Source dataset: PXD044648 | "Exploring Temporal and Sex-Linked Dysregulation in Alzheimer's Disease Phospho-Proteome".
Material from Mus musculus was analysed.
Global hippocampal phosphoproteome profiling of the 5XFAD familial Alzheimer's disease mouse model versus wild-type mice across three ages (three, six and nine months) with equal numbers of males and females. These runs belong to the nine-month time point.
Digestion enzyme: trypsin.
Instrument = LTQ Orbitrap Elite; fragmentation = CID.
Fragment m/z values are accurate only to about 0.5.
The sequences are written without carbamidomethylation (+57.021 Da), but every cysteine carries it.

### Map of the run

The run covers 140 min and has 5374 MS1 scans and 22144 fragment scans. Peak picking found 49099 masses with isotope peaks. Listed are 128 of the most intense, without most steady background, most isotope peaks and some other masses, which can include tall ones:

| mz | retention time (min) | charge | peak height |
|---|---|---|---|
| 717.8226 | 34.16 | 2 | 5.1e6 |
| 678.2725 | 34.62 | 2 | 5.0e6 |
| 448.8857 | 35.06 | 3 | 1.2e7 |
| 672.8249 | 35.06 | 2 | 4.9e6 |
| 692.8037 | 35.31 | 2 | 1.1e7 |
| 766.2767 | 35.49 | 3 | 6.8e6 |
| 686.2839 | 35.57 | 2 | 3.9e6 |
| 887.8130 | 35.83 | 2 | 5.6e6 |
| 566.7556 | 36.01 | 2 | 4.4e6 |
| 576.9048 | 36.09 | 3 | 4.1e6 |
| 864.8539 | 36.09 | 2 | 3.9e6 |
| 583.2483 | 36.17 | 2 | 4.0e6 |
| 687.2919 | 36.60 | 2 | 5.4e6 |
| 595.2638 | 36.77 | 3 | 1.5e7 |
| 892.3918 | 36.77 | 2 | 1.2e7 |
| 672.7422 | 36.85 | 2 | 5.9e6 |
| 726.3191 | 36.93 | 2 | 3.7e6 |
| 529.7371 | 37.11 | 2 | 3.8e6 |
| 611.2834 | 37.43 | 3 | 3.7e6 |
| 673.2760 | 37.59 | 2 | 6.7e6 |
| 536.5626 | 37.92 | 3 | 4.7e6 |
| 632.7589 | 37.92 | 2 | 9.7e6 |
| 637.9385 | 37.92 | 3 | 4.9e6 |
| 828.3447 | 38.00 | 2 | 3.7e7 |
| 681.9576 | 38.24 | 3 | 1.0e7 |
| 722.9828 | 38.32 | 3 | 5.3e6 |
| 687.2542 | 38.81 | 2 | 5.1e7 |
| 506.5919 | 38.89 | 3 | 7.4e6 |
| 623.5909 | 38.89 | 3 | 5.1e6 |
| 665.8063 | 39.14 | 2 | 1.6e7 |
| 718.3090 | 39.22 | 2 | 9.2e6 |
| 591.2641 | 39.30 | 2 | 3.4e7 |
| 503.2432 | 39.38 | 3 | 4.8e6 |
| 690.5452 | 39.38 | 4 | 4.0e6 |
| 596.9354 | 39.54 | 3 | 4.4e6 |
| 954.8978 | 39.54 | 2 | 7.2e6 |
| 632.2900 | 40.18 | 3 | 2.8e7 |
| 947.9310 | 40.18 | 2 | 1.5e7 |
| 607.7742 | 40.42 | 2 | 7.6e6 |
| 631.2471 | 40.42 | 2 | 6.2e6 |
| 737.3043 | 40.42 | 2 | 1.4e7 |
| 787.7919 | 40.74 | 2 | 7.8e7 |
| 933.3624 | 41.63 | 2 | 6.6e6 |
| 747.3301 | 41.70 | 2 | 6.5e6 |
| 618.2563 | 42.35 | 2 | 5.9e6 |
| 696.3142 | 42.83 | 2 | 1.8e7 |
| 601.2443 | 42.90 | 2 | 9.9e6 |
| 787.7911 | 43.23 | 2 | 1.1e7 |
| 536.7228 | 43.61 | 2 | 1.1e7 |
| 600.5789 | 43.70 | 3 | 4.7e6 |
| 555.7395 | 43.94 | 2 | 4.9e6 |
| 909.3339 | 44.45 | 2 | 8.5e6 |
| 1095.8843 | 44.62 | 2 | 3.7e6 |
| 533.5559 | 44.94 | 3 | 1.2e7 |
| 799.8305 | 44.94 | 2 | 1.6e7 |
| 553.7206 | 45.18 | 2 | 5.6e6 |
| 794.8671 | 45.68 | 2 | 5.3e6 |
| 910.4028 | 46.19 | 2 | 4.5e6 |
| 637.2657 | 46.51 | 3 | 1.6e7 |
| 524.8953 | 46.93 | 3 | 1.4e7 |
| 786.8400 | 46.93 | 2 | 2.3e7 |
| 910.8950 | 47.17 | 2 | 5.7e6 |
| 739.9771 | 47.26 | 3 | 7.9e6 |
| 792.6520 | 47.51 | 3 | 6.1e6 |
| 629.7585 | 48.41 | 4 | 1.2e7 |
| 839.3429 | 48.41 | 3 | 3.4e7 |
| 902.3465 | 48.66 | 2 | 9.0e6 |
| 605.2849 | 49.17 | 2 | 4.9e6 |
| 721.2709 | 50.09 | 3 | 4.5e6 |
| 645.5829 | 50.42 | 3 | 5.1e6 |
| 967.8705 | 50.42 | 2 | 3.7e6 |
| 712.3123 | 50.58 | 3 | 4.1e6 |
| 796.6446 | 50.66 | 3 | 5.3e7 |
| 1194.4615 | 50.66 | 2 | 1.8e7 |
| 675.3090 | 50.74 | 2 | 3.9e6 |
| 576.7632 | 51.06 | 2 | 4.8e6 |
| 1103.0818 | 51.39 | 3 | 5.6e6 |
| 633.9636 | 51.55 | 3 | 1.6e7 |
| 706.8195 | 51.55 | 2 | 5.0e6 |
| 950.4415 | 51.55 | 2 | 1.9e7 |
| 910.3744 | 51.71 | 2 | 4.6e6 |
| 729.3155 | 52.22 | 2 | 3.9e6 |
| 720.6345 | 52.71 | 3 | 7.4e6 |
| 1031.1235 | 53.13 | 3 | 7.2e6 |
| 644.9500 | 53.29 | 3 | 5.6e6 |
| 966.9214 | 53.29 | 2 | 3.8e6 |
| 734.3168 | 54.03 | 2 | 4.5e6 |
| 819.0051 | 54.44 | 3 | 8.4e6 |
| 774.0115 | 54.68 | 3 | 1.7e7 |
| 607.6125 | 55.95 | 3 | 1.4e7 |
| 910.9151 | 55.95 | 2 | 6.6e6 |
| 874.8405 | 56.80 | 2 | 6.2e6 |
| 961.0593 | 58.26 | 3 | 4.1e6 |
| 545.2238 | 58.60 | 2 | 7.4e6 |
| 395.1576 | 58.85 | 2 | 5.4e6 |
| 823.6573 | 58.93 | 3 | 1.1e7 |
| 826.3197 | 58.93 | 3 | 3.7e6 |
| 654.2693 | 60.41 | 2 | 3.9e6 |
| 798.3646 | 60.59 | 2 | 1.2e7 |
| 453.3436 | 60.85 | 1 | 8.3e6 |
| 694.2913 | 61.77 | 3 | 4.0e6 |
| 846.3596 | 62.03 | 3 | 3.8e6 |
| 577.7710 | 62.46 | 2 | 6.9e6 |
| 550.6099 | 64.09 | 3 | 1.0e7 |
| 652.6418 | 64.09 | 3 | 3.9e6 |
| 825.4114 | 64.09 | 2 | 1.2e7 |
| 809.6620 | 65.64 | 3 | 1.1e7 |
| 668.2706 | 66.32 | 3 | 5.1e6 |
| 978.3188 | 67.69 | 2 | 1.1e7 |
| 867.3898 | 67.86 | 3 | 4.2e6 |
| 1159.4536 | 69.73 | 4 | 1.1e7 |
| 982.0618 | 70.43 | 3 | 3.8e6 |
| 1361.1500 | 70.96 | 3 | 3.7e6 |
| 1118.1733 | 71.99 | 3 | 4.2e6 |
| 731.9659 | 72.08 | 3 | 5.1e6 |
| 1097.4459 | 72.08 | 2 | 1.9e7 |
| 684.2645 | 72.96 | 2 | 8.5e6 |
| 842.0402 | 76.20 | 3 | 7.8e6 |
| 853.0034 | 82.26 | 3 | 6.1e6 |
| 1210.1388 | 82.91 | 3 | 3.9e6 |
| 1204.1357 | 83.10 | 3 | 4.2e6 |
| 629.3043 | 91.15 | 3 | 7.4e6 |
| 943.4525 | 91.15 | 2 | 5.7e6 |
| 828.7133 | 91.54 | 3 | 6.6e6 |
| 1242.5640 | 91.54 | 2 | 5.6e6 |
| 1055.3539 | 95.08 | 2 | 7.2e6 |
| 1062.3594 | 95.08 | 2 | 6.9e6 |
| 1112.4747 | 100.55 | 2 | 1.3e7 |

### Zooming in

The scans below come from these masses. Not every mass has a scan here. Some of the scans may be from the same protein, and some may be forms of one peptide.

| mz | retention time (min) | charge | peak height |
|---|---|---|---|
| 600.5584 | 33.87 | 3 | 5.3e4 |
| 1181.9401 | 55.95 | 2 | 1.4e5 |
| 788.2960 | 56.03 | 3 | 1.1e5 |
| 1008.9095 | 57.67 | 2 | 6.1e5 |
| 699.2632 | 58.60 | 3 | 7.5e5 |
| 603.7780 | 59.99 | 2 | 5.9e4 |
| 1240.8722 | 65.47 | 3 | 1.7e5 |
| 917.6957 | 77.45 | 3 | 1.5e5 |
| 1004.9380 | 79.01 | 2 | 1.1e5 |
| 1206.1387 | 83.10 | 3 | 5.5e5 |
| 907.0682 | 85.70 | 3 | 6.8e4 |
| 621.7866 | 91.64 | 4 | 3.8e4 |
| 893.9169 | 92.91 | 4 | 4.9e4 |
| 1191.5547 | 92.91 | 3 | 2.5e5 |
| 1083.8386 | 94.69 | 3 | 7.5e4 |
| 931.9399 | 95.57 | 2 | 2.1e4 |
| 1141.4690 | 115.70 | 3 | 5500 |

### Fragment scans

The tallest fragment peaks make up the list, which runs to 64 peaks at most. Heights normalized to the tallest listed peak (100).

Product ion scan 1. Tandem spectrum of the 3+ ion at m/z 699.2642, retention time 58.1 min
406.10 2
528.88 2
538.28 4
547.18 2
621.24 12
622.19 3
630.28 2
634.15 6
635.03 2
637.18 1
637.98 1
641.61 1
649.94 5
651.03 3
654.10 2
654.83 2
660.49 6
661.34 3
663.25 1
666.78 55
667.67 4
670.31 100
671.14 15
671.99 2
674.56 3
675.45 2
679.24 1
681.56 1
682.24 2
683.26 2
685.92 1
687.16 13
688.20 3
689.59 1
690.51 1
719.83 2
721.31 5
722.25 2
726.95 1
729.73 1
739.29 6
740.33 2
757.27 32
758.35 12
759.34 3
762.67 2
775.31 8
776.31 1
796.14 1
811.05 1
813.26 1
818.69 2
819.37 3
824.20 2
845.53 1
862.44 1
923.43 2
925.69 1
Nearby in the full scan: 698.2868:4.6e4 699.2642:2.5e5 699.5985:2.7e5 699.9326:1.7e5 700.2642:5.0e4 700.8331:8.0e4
Putative peptide: MGPSSSPIPS(ph)PS(ph)PS(ph)PTDSK
Probability correct: 40%
Other candidates: MGPSSSPIPS(ph)PS(ph)PSPTDS(ph)K (25%); MGPSSSPIPS(ph)PS(ph)PSPT(ph)DSK (5%); MGPSSSPIPS(ph)PSPS(ph)PTDS(ph)K (5%); something unlisted (25%)
Source protein: Protein kinase C gamma type (Prkcg, P63318), if the peptide is right
Assigned peaks (top candidate): {"y9++": 538.28, "y11-H3PO4++": 621.24, "prec-H3PO4+++": 666.78, "y11++": 670.31, "b8-H2O+": 739.29, "b8-H2O+ isotope": 740.33, "b8+": 757.27, "b8+ isotope": 758.35, "y13++ or b14++": 775.31}

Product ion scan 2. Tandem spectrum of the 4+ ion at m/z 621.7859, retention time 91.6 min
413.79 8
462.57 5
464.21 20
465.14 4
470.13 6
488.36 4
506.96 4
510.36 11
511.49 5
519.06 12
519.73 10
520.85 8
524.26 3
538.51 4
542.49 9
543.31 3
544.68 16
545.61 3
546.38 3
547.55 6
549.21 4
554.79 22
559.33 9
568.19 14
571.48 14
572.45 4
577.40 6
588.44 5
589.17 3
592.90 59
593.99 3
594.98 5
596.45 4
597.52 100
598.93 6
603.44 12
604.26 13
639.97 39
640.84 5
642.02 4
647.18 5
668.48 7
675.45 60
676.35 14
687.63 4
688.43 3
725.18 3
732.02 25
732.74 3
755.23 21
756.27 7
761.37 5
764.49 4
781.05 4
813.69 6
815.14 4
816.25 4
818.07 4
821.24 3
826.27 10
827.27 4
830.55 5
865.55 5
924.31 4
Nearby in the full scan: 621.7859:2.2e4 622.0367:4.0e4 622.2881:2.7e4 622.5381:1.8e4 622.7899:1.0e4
Putative peptide: TFCGT(ph)PDYIAPEIIAYQPYGK
Probability correct: 45%
Other candidates: T(ph)FCGTPDYIAPEIIAYQPYGK (45%)
Source protein: Protein kinase C gamma type (Prkcg, P63318) (or a close relative)
Assigned peaks (top candidate): {"y4+": 464.21, "y4+ isotope": 465.14, "b10-H3PO4++": 554.79, "prec-H3PO4++++": 597.52, "b11-H3PO4++ or b10++": 603.44, "y11++": 639.97, "b5+": 647.18, "y12++": 675.45, "y13++": 732.02, "y6+": 755.23, "y6+ isotope": 756.27, "y7+": 826.27, "y7+ isotope": 827.27, "b8-H3PO4+": 924.31}

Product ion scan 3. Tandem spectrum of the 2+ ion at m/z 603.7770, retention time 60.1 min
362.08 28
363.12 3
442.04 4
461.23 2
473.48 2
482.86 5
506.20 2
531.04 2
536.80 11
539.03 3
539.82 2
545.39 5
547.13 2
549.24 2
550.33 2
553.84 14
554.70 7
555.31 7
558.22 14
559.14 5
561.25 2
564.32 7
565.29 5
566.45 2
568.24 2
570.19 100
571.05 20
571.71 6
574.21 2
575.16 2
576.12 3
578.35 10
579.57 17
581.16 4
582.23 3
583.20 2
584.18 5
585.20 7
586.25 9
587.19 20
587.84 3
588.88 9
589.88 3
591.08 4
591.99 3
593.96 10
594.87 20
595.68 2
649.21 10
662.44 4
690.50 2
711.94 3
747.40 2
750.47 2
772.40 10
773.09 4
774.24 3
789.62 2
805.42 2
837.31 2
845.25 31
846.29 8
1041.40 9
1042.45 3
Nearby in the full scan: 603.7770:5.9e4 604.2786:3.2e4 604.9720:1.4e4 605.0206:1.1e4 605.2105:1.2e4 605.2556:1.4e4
Putative peptide: SPTS(ph)PVPVPVM(ox)
Probability correct: 45%
Other candidates: S(ph)PTSPVPVPVM(ox) (45%); SPT(ph)SPVPVPVM(ox) (5%)
Source protein: Protein kinase C gamma type (Prkcg, P63318)
Assigned peaks (top candidate): {"y3+": 362.08, "y3+ isotope": 363.12, "y5+": 558.22, "y5+ isotope": 559.14, "prec-H2O++": 594.87, "b6+": 649.21, "b8-H3PO4+": 747.40, "b8+": 845.25, "b8+ isotope": 846.29, "b10+": 1041.40, "b10+ isotope": 1042.45}

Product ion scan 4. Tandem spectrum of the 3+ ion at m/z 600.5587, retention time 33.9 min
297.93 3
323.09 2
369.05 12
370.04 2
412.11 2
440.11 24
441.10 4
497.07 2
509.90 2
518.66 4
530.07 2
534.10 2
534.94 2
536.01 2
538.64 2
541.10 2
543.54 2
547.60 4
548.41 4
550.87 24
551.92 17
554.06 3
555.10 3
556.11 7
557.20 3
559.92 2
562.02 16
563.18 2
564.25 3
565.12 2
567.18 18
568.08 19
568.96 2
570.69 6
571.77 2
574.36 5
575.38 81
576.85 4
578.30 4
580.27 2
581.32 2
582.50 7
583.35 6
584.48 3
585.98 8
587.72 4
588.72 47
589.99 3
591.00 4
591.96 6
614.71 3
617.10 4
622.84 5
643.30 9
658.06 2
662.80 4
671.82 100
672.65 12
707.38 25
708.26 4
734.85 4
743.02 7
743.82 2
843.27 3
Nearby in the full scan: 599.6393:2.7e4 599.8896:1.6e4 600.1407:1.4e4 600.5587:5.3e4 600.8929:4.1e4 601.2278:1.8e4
Putative peptide: EGEAAGGDHETESTS(ph)DK
Probability correct: 50%
Other candidates: EGEAAGGDHETEST(ph)SDK (20%); EGEAAGGDHETES(ph)TSDK (15%); EGEAAGGDHET(ph)ESTSDK (10%)
Source protein: Phosphatidate cytidylyltransferase 1 (Cds1, P98191)
Assigned peaks (top candidate): {"b4-H2O+": 369.05, "b4-H2O+ isotope": 370.04, "b5-H2O+ or y8-H3PO4++": 440.11, "prec-H3PO4+++": 568.08, "y5+": 617.10, "y11++": 643.30, "y12++": 671.82, "y13++": 707.38}

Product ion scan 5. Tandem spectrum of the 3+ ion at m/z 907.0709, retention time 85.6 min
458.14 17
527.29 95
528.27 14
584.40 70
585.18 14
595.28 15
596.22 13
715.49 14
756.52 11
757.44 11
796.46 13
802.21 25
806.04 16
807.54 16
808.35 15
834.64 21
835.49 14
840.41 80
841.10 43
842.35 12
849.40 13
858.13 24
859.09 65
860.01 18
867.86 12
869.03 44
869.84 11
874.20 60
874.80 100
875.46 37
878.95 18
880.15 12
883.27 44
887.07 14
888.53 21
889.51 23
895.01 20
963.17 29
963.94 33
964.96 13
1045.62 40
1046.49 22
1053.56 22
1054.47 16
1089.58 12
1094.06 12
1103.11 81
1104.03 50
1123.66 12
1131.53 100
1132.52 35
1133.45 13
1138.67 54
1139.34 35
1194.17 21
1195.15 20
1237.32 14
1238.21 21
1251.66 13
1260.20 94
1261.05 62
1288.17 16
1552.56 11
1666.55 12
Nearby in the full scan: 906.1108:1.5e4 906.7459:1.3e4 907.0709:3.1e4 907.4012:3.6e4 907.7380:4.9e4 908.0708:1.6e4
Putative peptide: SIDQADFQGFT(ph)YVNPDFVHPDAR
Probability correct: 85%
Other candidates: SIDQADFQGFTY(ph)VNPDFVHPDAR (15%)
Source protein: Protein kinase C gamma type (Prkcg, P63318)
Assigned peaks (top candidate): {"y4+": 458.14, "y9++": 527.29, "y10++": 584.40, "y5+": 595.28, "y12++": 715.49, "y20+++": 802.21, "y13++": 806.04, "y21+++": 840.41, "y15-H3PO4++": 859.09, "prec-H3PO4+++": 874.80, "y17++": 1045.62, "y9+": 1053.56, "y9+ isotope": 1054.47, "y19-H3PO4++": 1089.58, "y18-H2O++": 1094.06, "y18++": 1103.11, "b19++": 1131.53, "y19++": 1138.67, "b21++": 1237.32, "y21++": 1260.20, "b13+": 1552.56, "b14+": 1666.55}

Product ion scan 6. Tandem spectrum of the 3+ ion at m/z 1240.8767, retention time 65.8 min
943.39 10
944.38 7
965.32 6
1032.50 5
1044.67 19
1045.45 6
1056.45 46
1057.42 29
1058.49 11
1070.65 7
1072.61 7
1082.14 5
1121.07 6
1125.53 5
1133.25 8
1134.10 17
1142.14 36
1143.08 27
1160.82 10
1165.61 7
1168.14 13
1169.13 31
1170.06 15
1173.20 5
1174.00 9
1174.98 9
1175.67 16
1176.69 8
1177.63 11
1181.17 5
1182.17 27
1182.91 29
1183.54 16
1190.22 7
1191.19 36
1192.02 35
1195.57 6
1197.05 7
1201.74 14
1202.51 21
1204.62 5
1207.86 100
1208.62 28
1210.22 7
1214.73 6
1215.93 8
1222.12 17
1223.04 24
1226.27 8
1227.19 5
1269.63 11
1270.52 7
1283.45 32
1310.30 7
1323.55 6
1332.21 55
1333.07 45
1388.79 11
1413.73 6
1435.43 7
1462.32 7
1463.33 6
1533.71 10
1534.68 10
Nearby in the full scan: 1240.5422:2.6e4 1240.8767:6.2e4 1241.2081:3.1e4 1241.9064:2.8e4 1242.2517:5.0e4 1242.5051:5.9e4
Putative peptide: LHESEEAFIPDDSSQYRT(ph)PS(ph)PGEQQQVQEVK with an M+2 precursor
Probability correct: 35%
Other candidates: LHESEEAFIPDDS(ph)SQYRTPS(ph)PGEQQQVQEVK with an M+2 precursor (15%); LHESEEAFIPDDSS(ph)QYRTPS(ph)PGEQQQVQEVK with an M+2 precursor (10%); something unlisted (40%)
Source protein: Small membrane A-kinase anchor protein (Q9CPS8), if the peptide is right
Assigned peaks (top candidate): {"b8+": 943.39, "b8+ isotope": 944.38, "y17-H3PO4++": 1032.50, "b18-H3PO4++": 1044.67, "b9+": 1056.45, "b9+ isotope": 1057.42, "b19++": 1142.14, "prec-H3PO4+++": 1207.86, "y20++": 1226.27, "y11+": 1269.63, "y11+ isotope": 1270.52, "y21++": 1283.45, "y22++": 1332.21, "y23++": 1388.79, "y24++": 1462.32, "y13+": 1533.71, "y13+ isotope": 1534.68}

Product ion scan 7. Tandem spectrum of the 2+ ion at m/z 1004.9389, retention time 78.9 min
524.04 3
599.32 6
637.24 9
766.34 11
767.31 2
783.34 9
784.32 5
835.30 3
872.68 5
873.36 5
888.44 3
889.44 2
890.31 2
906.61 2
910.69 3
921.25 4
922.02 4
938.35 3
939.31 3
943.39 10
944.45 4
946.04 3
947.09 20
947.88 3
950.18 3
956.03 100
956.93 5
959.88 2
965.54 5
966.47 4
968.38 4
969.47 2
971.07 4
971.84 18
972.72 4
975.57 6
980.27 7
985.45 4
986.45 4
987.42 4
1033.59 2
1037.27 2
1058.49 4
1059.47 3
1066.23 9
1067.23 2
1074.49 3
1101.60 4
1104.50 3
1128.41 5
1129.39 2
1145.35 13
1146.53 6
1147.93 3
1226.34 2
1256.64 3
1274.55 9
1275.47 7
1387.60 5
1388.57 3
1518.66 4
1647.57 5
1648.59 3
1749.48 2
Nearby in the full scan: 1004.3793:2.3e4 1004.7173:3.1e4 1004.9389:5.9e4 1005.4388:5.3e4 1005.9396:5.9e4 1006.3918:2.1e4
Putative peptide: S(ph)PPEMLESDCPSPLELK
Probability correct: 99%
Source protein: Dual specificity calcium/calmodulin-dependent 3',5'-cyclic nucleotide phosphodiesterase 1B (Pde1b, Q01065)
Assigned peaks: {"b5-H3PO4+": 524.04, "y5+": 599.32, "b6-H3PO4+": 637.24, "b7-H3PO4+ or y7-NH3+": 766.34, "y7+": 783.34, "y7+ isotope": 784.32, "y8+": 943.39, "y8+ isotope": 944.45, "prec-H3PO4++": 956.03, "b9-H3PO4+": 968.38, "b9-H3PO4+ isotope": 969.47, "y9+": 1058.49, "y9+ isotope": 1059.47, "b9+": 1066.23, "b9+ isotope": 1067.23, "y10+": 1145.35, "y10+ isotope": 1146.53, "b10+": 1226.34, "y11+": 1274.55, "y11+ isotope": 1275.47, "y12+": 1387.60, "y12+ isotope": 1388.57, "y13+": 1518.66, "y14+": 1647.57, "y14+ isotope": 1648.59, "b15+": 1749.48}

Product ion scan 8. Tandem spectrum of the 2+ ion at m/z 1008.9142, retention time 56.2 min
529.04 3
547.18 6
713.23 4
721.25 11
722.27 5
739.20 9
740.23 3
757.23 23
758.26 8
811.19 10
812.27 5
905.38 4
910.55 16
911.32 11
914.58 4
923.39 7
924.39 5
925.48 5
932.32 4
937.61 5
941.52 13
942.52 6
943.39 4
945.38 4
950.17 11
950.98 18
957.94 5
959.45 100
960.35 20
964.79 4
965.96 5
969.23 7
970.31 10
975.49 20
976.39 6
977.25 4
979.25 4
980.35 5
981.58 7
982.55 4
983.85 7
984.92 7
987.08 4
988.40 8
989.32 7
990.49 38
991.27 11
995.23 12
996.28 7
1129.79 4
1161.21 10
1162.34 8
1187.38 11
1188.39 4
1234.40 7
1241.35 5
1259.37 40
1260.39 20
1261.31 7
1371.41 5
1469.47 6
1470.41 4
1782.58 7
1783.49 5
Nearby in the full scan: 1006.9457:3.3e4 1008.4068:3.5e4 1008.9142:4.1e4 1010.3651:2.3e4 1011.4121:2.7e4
Putative peptide: MGPSSSPIPSPS(ph)PS(ph)PTDSK with an M+1 precursor
Probability correct: 65%
Other candidates: MGPSSSPIPSPS(ph)PSPTDS(ph)K with an M+1 precursor (15%); MGPSSSPIPSPS(ph)PSPT(ph)DSK with an M+1 precursor (10%); MGPSSSPIPS(ph)PSPS(ph)PTDSK with an M+1 precursor (5%)
Source protein: Protein kinase C gamma type (Prkcg, P63318)
Assigned peaks (top candidate): {"y7-H3PO4+": 713.23, "b8-H2O+": 739.20, "b8+": 757.23, "b8+ isotope": 758.26, "y7+": 811.19, "y7+ isotope": 812.27, "b10-H2O+": 923.39, "b10-H2O+ isotope": 924.39, "b10+": 941.52, "b10+ isotope": 942.52, "prec-H3PO4++": 959.45, "b12-H2O+": 1187.38, "y11-H2O+": 1241.35, "y11+": 1259.37, "y11+ isotope": 1260.39, "b17+": 1782.58, "b17+ isotope": 1783.49}

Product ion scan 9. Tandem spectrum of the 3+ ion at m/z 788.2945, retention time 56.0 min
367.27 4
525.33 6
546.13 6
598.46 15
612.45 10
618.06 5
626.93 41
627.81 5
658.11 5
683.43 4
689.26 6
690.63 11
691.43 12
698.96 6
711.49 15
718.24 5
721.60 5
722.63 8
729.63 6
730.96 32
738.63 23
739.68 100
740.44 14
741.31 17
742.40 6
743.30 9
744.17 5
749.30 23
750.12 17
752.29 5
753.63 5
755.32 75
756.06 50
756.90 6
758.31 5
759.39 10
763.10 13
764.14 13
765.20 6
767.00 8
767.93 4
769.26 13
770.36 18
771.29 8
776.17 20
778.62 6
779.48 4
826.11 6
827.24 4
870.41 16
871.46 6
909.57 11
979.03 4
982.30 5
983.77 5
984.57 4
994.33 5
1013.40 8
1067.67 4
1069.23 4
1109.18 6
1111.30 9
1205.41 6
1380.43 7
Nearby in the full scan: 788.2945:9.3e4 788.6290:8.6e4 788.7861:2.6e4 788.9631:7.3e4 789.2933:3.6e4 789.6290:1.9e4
Putative peptide: DEDGES(ph)GPDEGPDLEESSAGYK
Probability correct: 99%
Source protein: Histone deacetylase 5 (Hdac5, Q9Z2V6)
Assigned peaks: {"y3+": 367.27, "y5+": 525.33, "b5+": 546.13, "y11++": 598.46, "y6+": 612.45, "y12++": 626.93, "b13++": 690.63, "y13++": 691.43, "y7+": 741.31, "y7+ isotope": 742.40, "y14++": 749.30, "b7-H2O+": 752.29, "prec-H3PO4+++": 755.32, "b15-H3PO4++": 763.10, "b8-H3PO4+": 769.26, "b7+": 770.36, "b7+ isotope": 771.29, "y16++": 826.11, "y8+": 870.41, "y8+ isotope": 871.46, "y17++": 909.57, "b9+": 982.30, "b10-H3PO4+": 1013.40, "b10+": 1111.30, "b13+": 1380.43}

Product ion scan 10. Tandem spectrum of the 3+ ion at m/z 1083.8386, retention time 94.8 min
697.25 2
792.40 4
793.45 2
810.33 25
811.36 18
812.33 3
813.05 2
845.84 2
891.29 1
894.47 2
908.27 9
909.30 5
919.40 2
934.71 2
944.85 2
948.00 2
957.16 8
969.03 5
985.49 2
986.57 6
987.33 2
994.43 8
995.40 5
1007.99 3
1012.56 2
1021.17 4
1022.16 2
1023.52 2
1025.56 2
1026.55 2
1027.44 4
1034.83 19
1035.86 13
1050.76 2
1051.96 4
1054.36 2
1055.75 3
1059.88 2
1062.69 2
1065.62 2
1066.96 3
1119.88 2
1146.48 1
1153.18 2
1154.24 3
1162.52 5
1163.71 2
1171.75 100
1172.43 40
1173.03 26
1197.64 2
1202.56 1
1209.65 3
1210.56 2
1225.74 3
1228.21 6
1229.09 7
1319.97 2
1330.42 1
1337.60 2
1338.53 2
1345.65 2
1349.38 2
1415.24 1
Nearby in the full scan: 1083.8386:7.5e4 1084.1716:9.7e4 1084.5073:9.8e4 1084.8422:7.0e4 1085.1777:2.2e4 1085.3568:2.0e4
Putative peptide: LGGSAES(ph)LIPGFQPTQGDAFTTPSFSAGTAEK
Probability correct: 50%
Other candidates: LGGS(ph)AESLIPGFQPTQGDAFTTPSFSAGTAEK (40%)
Source protein: AP2-associated protein kinase 1 (Aak1, Q3UHJ0)
Assigned peaks (top candidate): {"y8-H2O+": 792.40, "y8-H2O+ isotope": 793.45, "y8+": 810.33, "b9+": 908.27, "b9+ isotope": 909.30, "y19++": 957.16, "y10+": 994.43, "y10+ isotope": 995.40, "y20++": 1021.17, "b20++": 1027.44, "y23++ or b24-H3PO4++": 1171.75, "b12+": 1209.65, "b12+ isotope": 1210.56, "y24++": 1228.21}

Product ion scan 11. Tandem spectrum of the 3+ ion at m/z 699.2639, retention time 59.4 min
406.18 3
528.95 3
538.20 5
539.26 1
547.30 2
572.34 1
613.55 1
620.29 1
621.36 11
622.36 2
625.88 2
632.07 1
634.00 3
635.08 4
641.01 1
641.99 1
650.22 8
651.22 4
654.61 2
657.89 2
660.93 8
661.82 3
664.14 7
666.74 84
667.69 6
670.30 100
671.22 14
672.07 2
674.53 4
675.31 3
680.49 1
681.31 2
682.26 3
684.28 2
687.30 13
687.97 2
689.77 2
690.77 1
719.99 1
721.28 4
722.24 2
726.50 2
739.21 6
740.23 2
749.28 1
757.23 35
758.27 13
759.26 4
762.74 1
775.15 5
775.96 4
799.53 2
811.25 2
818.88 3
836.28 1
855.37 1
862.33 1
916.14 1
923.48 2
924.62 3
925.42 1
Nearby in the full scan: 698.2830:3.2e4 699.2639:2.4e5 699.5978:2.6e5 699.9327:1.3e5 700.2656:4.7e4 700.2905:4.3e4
Putative peptide: MGPSSSPIPS(ph)PS(ph)PS(ph)PTDSK
Probability correct: 55%
Other candidates: MGPSSSPIPS(ph)PS(ph)PSPTDS(ph)K (20%); MGPSSSPIPS(ph)PS(ph)PSPT(ph)DSK (5%); something unlisted (20%)
Source protein: Protein kinase C gamma type (Prkcg, P63318)
Assigned peaks (top candidate): {"y9++": 538.20, "y11-H3PO4++": 621.36, "prec-H3PO4+++": 666.74, "y11++": 670.30, "b8+": 757.23, "b8+ isotope": 758.27, "y7+": 811.25, "y14++": 818.88}

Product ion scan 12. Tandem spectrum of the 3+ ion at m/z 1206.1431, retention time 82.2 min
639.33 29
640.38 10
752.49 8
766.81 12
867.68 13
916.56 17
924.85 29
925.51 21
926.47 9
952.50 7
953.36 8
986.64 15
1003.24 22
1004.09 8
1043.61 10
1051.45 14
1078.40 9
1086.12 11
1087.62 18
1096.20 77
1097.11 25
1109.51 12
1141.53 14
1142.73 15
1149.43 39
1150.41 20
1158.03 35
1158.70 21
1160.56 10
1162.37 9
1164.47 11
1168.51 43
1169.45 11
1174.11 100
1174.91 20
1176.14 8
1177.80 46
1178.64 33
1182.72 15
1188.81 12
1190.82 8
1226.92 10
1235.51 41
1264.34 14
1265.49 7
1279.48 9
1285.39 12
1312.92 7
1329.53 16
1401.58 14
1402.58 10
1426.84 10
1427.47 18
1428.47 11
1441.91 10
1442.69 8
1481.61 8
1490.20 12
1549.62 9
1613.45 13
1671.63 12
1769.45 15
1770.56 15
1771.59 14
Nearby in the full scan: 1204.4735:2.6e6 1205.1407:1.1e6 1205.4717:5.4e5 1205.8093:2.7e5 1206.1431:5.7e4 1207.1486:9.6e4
Putative peptide: KEDS(ph)DDS(ph)LVDYGEGVNGQFNEDGSFIGQYSGK
Probability correct: 85%
Other candidates: something unlisted (15%)
Source protein: Neuronal cell adhesion molecule (Nrcam, Q810U4)
Assigned peaks: {"y6+": 639.33, "y6+ isotope": 640.38, "y7+": 752.49, "y16++": 867.68, "y17++": 924.85, "b8-H3PO4+": 952.50, "y9+": 986.64, "y10+": 1043.61, "b9-H3PO4+": 1051.45, "y11-NH3+": 1141.53, "b9+": 1149.43, "b9+ isotope": 1150.41, "y11+": 1158.70, "b10+": 1264.34, "b10+ isotope": 1265.49, "b11-H3PO4+": 1329.53, "y13+": 1401.58, "y13+ isotope": 1402.58, "b11+": 1427.47, "b11+ isotope": 1428.47, "y27++": 1481.61, "b13+": 1613.45}

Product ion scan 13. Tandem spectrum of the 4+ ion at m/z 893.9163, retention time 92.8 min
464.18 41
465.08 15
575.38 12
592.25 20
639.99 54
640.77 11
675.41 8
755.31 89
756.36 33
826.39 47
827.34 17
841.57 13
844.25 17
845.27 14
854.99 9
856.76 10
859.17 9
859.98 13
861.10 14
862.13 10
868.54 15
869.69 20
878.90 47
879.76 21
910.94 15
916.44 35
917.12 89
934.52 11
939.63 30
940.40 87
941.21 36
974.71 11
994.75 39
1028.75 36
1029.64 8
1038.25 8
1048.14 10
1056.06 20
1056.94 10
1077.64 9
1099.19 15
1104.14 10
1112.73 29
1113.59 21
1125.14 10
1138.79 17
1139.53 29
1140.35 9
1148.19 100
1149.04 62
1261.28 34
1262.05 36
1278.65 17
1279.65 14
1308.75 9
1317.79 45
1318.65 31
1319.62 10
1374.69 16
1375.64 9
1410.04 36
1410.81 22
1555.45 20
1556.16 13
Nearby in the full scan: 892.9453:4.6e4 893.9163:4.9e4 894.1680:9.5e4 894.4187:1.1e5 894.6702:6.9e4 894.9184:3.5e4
Putative peptide: ENVFPGSTTRTFCGT(ph)PDYIAPEIIAYQPYGK
Probability correct: 35%
Other candidates: ENVFPGS(ph)TTRTFCGTPDYIAPEIIAYQPYGK (20%); ENVFPGSTTRTFCGTPDY(ph)IAPEIIAYQPYGK (20%); ENVFPGSTTRT(ph)FCGTPDYIAPEIIAYQPYGK (10%); something unlisted (15%)
Source protein: Protein kinase C gamma type (Prkcg, P63318)
Assigned peaks (top candidate): {"y4+": 464.18, "y4+ isotope": 465.08, "y5+": 592.25, "y11++": 639.99, "y12++": 675.41, "y6+": 755.31, "y6+ isotope": 756.36, "y7+": 826.39, "y7+ isotope": 827.34, "b15++": 868.54, "prec-H3PO4++++": 869.69, "b16++": 917.12, "y8+": 939.63, "b17++": 974.71, "y27+++": 1028.75, "b18++": 1056.06, "y28+++": 1077.64, "b20-H3PO4++": 1099.19, "b19++": 1112.73, "b20++": 1148.19, "b22++": 1261.28, "y11+": 1278.65, "y11+ isotope": 1279.65, "b23-H2O++": 1308.75, "b23++": 1317.79, "b25++": 1410.04, "b27++": 1555.45}

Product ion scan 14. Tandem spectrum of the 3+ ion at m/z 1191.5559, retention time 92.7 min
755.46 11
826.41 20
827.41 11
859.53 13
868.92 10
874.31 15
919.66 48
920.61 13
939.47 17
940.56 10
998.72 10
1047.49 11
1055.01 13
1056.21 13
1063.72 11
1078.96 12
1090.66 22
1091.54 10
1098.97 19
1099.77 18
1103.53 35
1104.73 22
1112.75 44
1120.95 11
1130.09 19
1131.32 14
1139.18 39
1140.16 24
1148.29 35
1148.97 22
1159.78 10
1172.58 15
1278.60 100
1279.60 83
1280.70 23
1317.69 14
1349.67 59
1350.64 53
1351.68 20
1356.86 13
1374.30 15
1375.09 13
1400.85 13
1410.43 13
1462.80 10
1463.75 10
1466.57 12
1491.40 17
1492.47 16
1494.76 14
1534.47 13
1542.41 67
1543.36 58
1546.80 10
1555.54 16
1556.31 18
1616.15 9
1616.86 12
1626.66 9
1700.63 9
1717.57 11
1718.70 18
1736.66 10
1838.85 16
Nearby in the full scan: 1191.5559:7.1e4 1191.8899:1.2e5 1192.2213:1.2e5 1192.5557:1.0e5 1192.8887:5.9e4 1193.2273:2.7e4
Putative peptide: ENVFPGS(ph)TTRTFCGTPDYIAPEIIAYQPYGK
Probability correct: 60%
Other candidates: ENVFPGST(ph)TRTFCGTPDYIAPEIIAYQPYGK (10%); ENVFPGSTT(ph)RTFCGTPDYIAPEIIAYQPYGK (10%); ENVFPGSTTRTFCGT(ph)PDYIAPEIIAYQPYGK (10%)
Source protein: Protein kinase C gamma type (Prkcg, P63318)
Assigned peaks (top candidate): {"y6+": 755.46, "y7+": 826.41, "y7+ isotope": 827.41, "b15-H2O++": 859.53, "y16++": 919.66, "y8+": 939.47, "y8+ isotope": 940.56, "y18++": 998.72, "b18++": 1056.21, "b19-H3PO4++": 1063.72, "y19++": 1078.96, "b20-H3PO4++": 1098.97, "b19-H2O++": 1103.53, "b19++": 1112.75, "b20-H2O++": 1139.18, "b20++": 1148.29, "b11-H3PO4+": 1172.58, "y11+": 1278.60, "y11+ isotope": 1279.60, "b23++": 1317.69, "y12+": 1349.67, "y12+ isotope": 1350.64, "b24++": 1374.30, "y13+": 1462.80, "y13+ isotope": 1463.75, "b26++": 1491.40, "y27++": 1542.41, "b27++": 1555.54, "y28++ or y29-H3PO4++": 1616.15}

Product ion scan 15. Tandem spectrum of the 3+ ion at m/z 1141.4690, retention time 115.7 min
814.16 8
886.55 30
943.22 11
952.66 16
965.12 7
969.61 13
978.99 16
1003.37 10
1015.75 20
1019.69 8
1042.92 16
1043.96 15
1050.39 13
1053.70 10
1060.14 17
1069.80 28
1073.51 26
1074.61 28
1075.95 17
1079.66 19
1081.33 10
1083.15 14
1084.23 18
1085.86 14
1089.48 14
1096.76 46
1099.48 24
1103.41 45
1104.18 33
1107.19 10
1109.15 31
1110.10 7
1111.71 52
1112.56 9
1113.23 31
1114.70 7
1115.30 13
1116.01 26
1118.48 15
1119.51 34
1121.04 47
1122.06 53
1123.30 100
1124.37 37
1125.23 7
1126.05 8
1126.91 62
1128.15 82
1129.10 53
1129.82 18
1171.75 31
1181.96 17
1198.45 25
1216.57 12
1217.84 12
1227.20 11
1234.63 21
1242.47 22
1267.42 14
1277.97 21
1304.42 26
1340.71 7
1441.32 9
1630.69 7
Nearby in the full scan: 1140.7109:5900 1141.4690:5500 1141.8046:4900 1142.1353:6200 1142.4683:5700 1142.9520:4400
Putative peptide: no peptide assigned

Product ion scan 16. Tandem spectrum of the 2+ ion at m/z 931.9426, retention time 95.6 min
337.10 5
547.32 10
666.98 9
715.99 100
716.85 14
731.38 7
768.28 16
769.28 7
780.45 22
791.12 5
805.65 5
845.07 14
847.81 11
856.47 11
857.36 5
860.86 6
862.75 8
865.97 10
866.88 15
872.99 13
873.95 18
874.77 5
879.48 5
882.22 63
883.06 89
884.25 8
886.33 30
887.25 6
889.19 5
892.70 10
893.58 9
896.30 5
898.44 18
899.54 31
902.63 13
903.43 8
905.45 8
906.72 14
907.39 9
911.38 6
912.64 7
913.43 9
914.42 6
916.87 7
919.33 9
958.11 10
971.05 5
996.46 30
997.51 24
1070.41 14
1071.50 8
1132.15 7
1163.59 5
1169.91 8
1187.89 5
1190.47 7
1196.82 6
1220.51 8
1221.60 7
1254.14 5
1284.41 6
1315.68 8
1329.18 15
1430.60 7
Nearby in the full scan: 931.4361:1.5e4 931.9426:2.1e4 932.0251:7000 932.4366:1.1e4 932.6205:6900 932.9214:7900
Putative peptide: RNTAPEAQESGLPS(ph)GLR
Probability correct: 45%
Other candidates: RNTAPEAQES(ph)GLPSGLR (15%); something unlisted (40%)
Source protein: Ankyrin repeat domain 34A (Ankrd34a, B2RW11), if the peptide is right
Assigned peaks (top candidate): {"y8-H3PO4+": 768.28, "y8-H3PO4+ isotope": 769.28, "b16++ or y16-H2O++": 845.07, "prec-H3PO4++": 883.06}

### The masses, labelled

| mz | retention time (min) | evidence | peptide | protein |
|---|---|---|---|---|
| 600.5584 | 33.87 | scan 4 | EGEAAGGDHETESTS(ph)DK (site uncertain) | Cds1 |
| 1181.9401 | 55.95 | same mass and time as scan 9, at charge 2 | DEDGES(ph)GPDEGPDLEESSAGYK | Hdac5 |
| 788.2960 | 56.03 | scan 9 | DEDGES(ph)GPDEGPDLEESSAGYK | Hdac5 |
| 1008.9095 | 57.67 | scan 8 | MGPSSSPIPSPS(ph)PS(ph)PTDSK with an M+1 precursor (site uncertain) | Prkcg |
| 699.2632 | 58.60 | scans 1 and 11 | MGPSSSPIPS(ph)PS(ph)PS(ph)PTDSK (site uncertain) | Prkcg |
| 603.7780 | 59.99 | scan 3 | SPTS(ph)PVPVPVM(ox) (site uncertain) | Prkcg |
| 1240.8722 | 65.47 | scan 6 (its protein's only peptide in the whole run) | LHESEEAFIPDDSSQYRT(ph)PS(ph)PGEQQQVQEVK with an M+2 precursor (only a guess) | Small membrane A-kinase anchor protein (Q9CPS8), if the peptide is right (rests on one peptide) |
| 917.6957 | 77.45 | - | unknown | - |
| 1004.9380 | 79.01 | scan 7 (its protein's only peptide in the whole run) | S(ph)PPEMLESDCPSPLELK | Pde1b (rests on one peptide) |
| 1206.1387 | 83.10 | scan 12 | KEDS(ph)DDS(ph)LVDYGEGVNGQFNEDGSFIGQYSGK | Nrcam |
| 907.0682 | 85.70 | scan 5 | SIDQADFQGFT(ph)YVNPDFVHPDAR (site uncertain) | Prkcg |
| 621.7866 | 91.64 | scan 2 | TFCGT(ph)PDYIAPEIIAYQPYGK (site uncertain) | Prkcg (or a close relative) |
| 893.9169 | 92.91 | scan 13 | ENVFPGSTTRTFCGT(ph)PDYIAPEIIAYQPYGK (site uncertain) | Prkcg |
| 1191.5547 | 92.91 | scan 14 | ENVFPGS(ph)TTRTFCGTPDYIAPEIIAYQPYGK (site uncertain) | Prkcg |
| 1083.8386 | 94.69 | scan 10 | LGGSAES(ph)LIPGFQPTQGDAFTTPSFSAGTAEK (site uncertain) | Aak1 |
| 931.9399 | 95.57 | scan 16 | RNTAPEAQESGLPS(ph)GLR (only a guess) | Ankrd34a, if the peptide is right |
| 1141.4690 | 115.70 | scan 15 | unknown | - |

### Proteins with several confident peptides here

- Scans 2, 3, 5, 8, 11, 13 and 14: 5 peptides of Protein kinase C gamma type (Prkcg, P63318). These scans cover residues 317-335, 504-534 and 664-697 of its 697 residues. 1 of the peptides could also come from a close relative. Scan 1 may belong here too.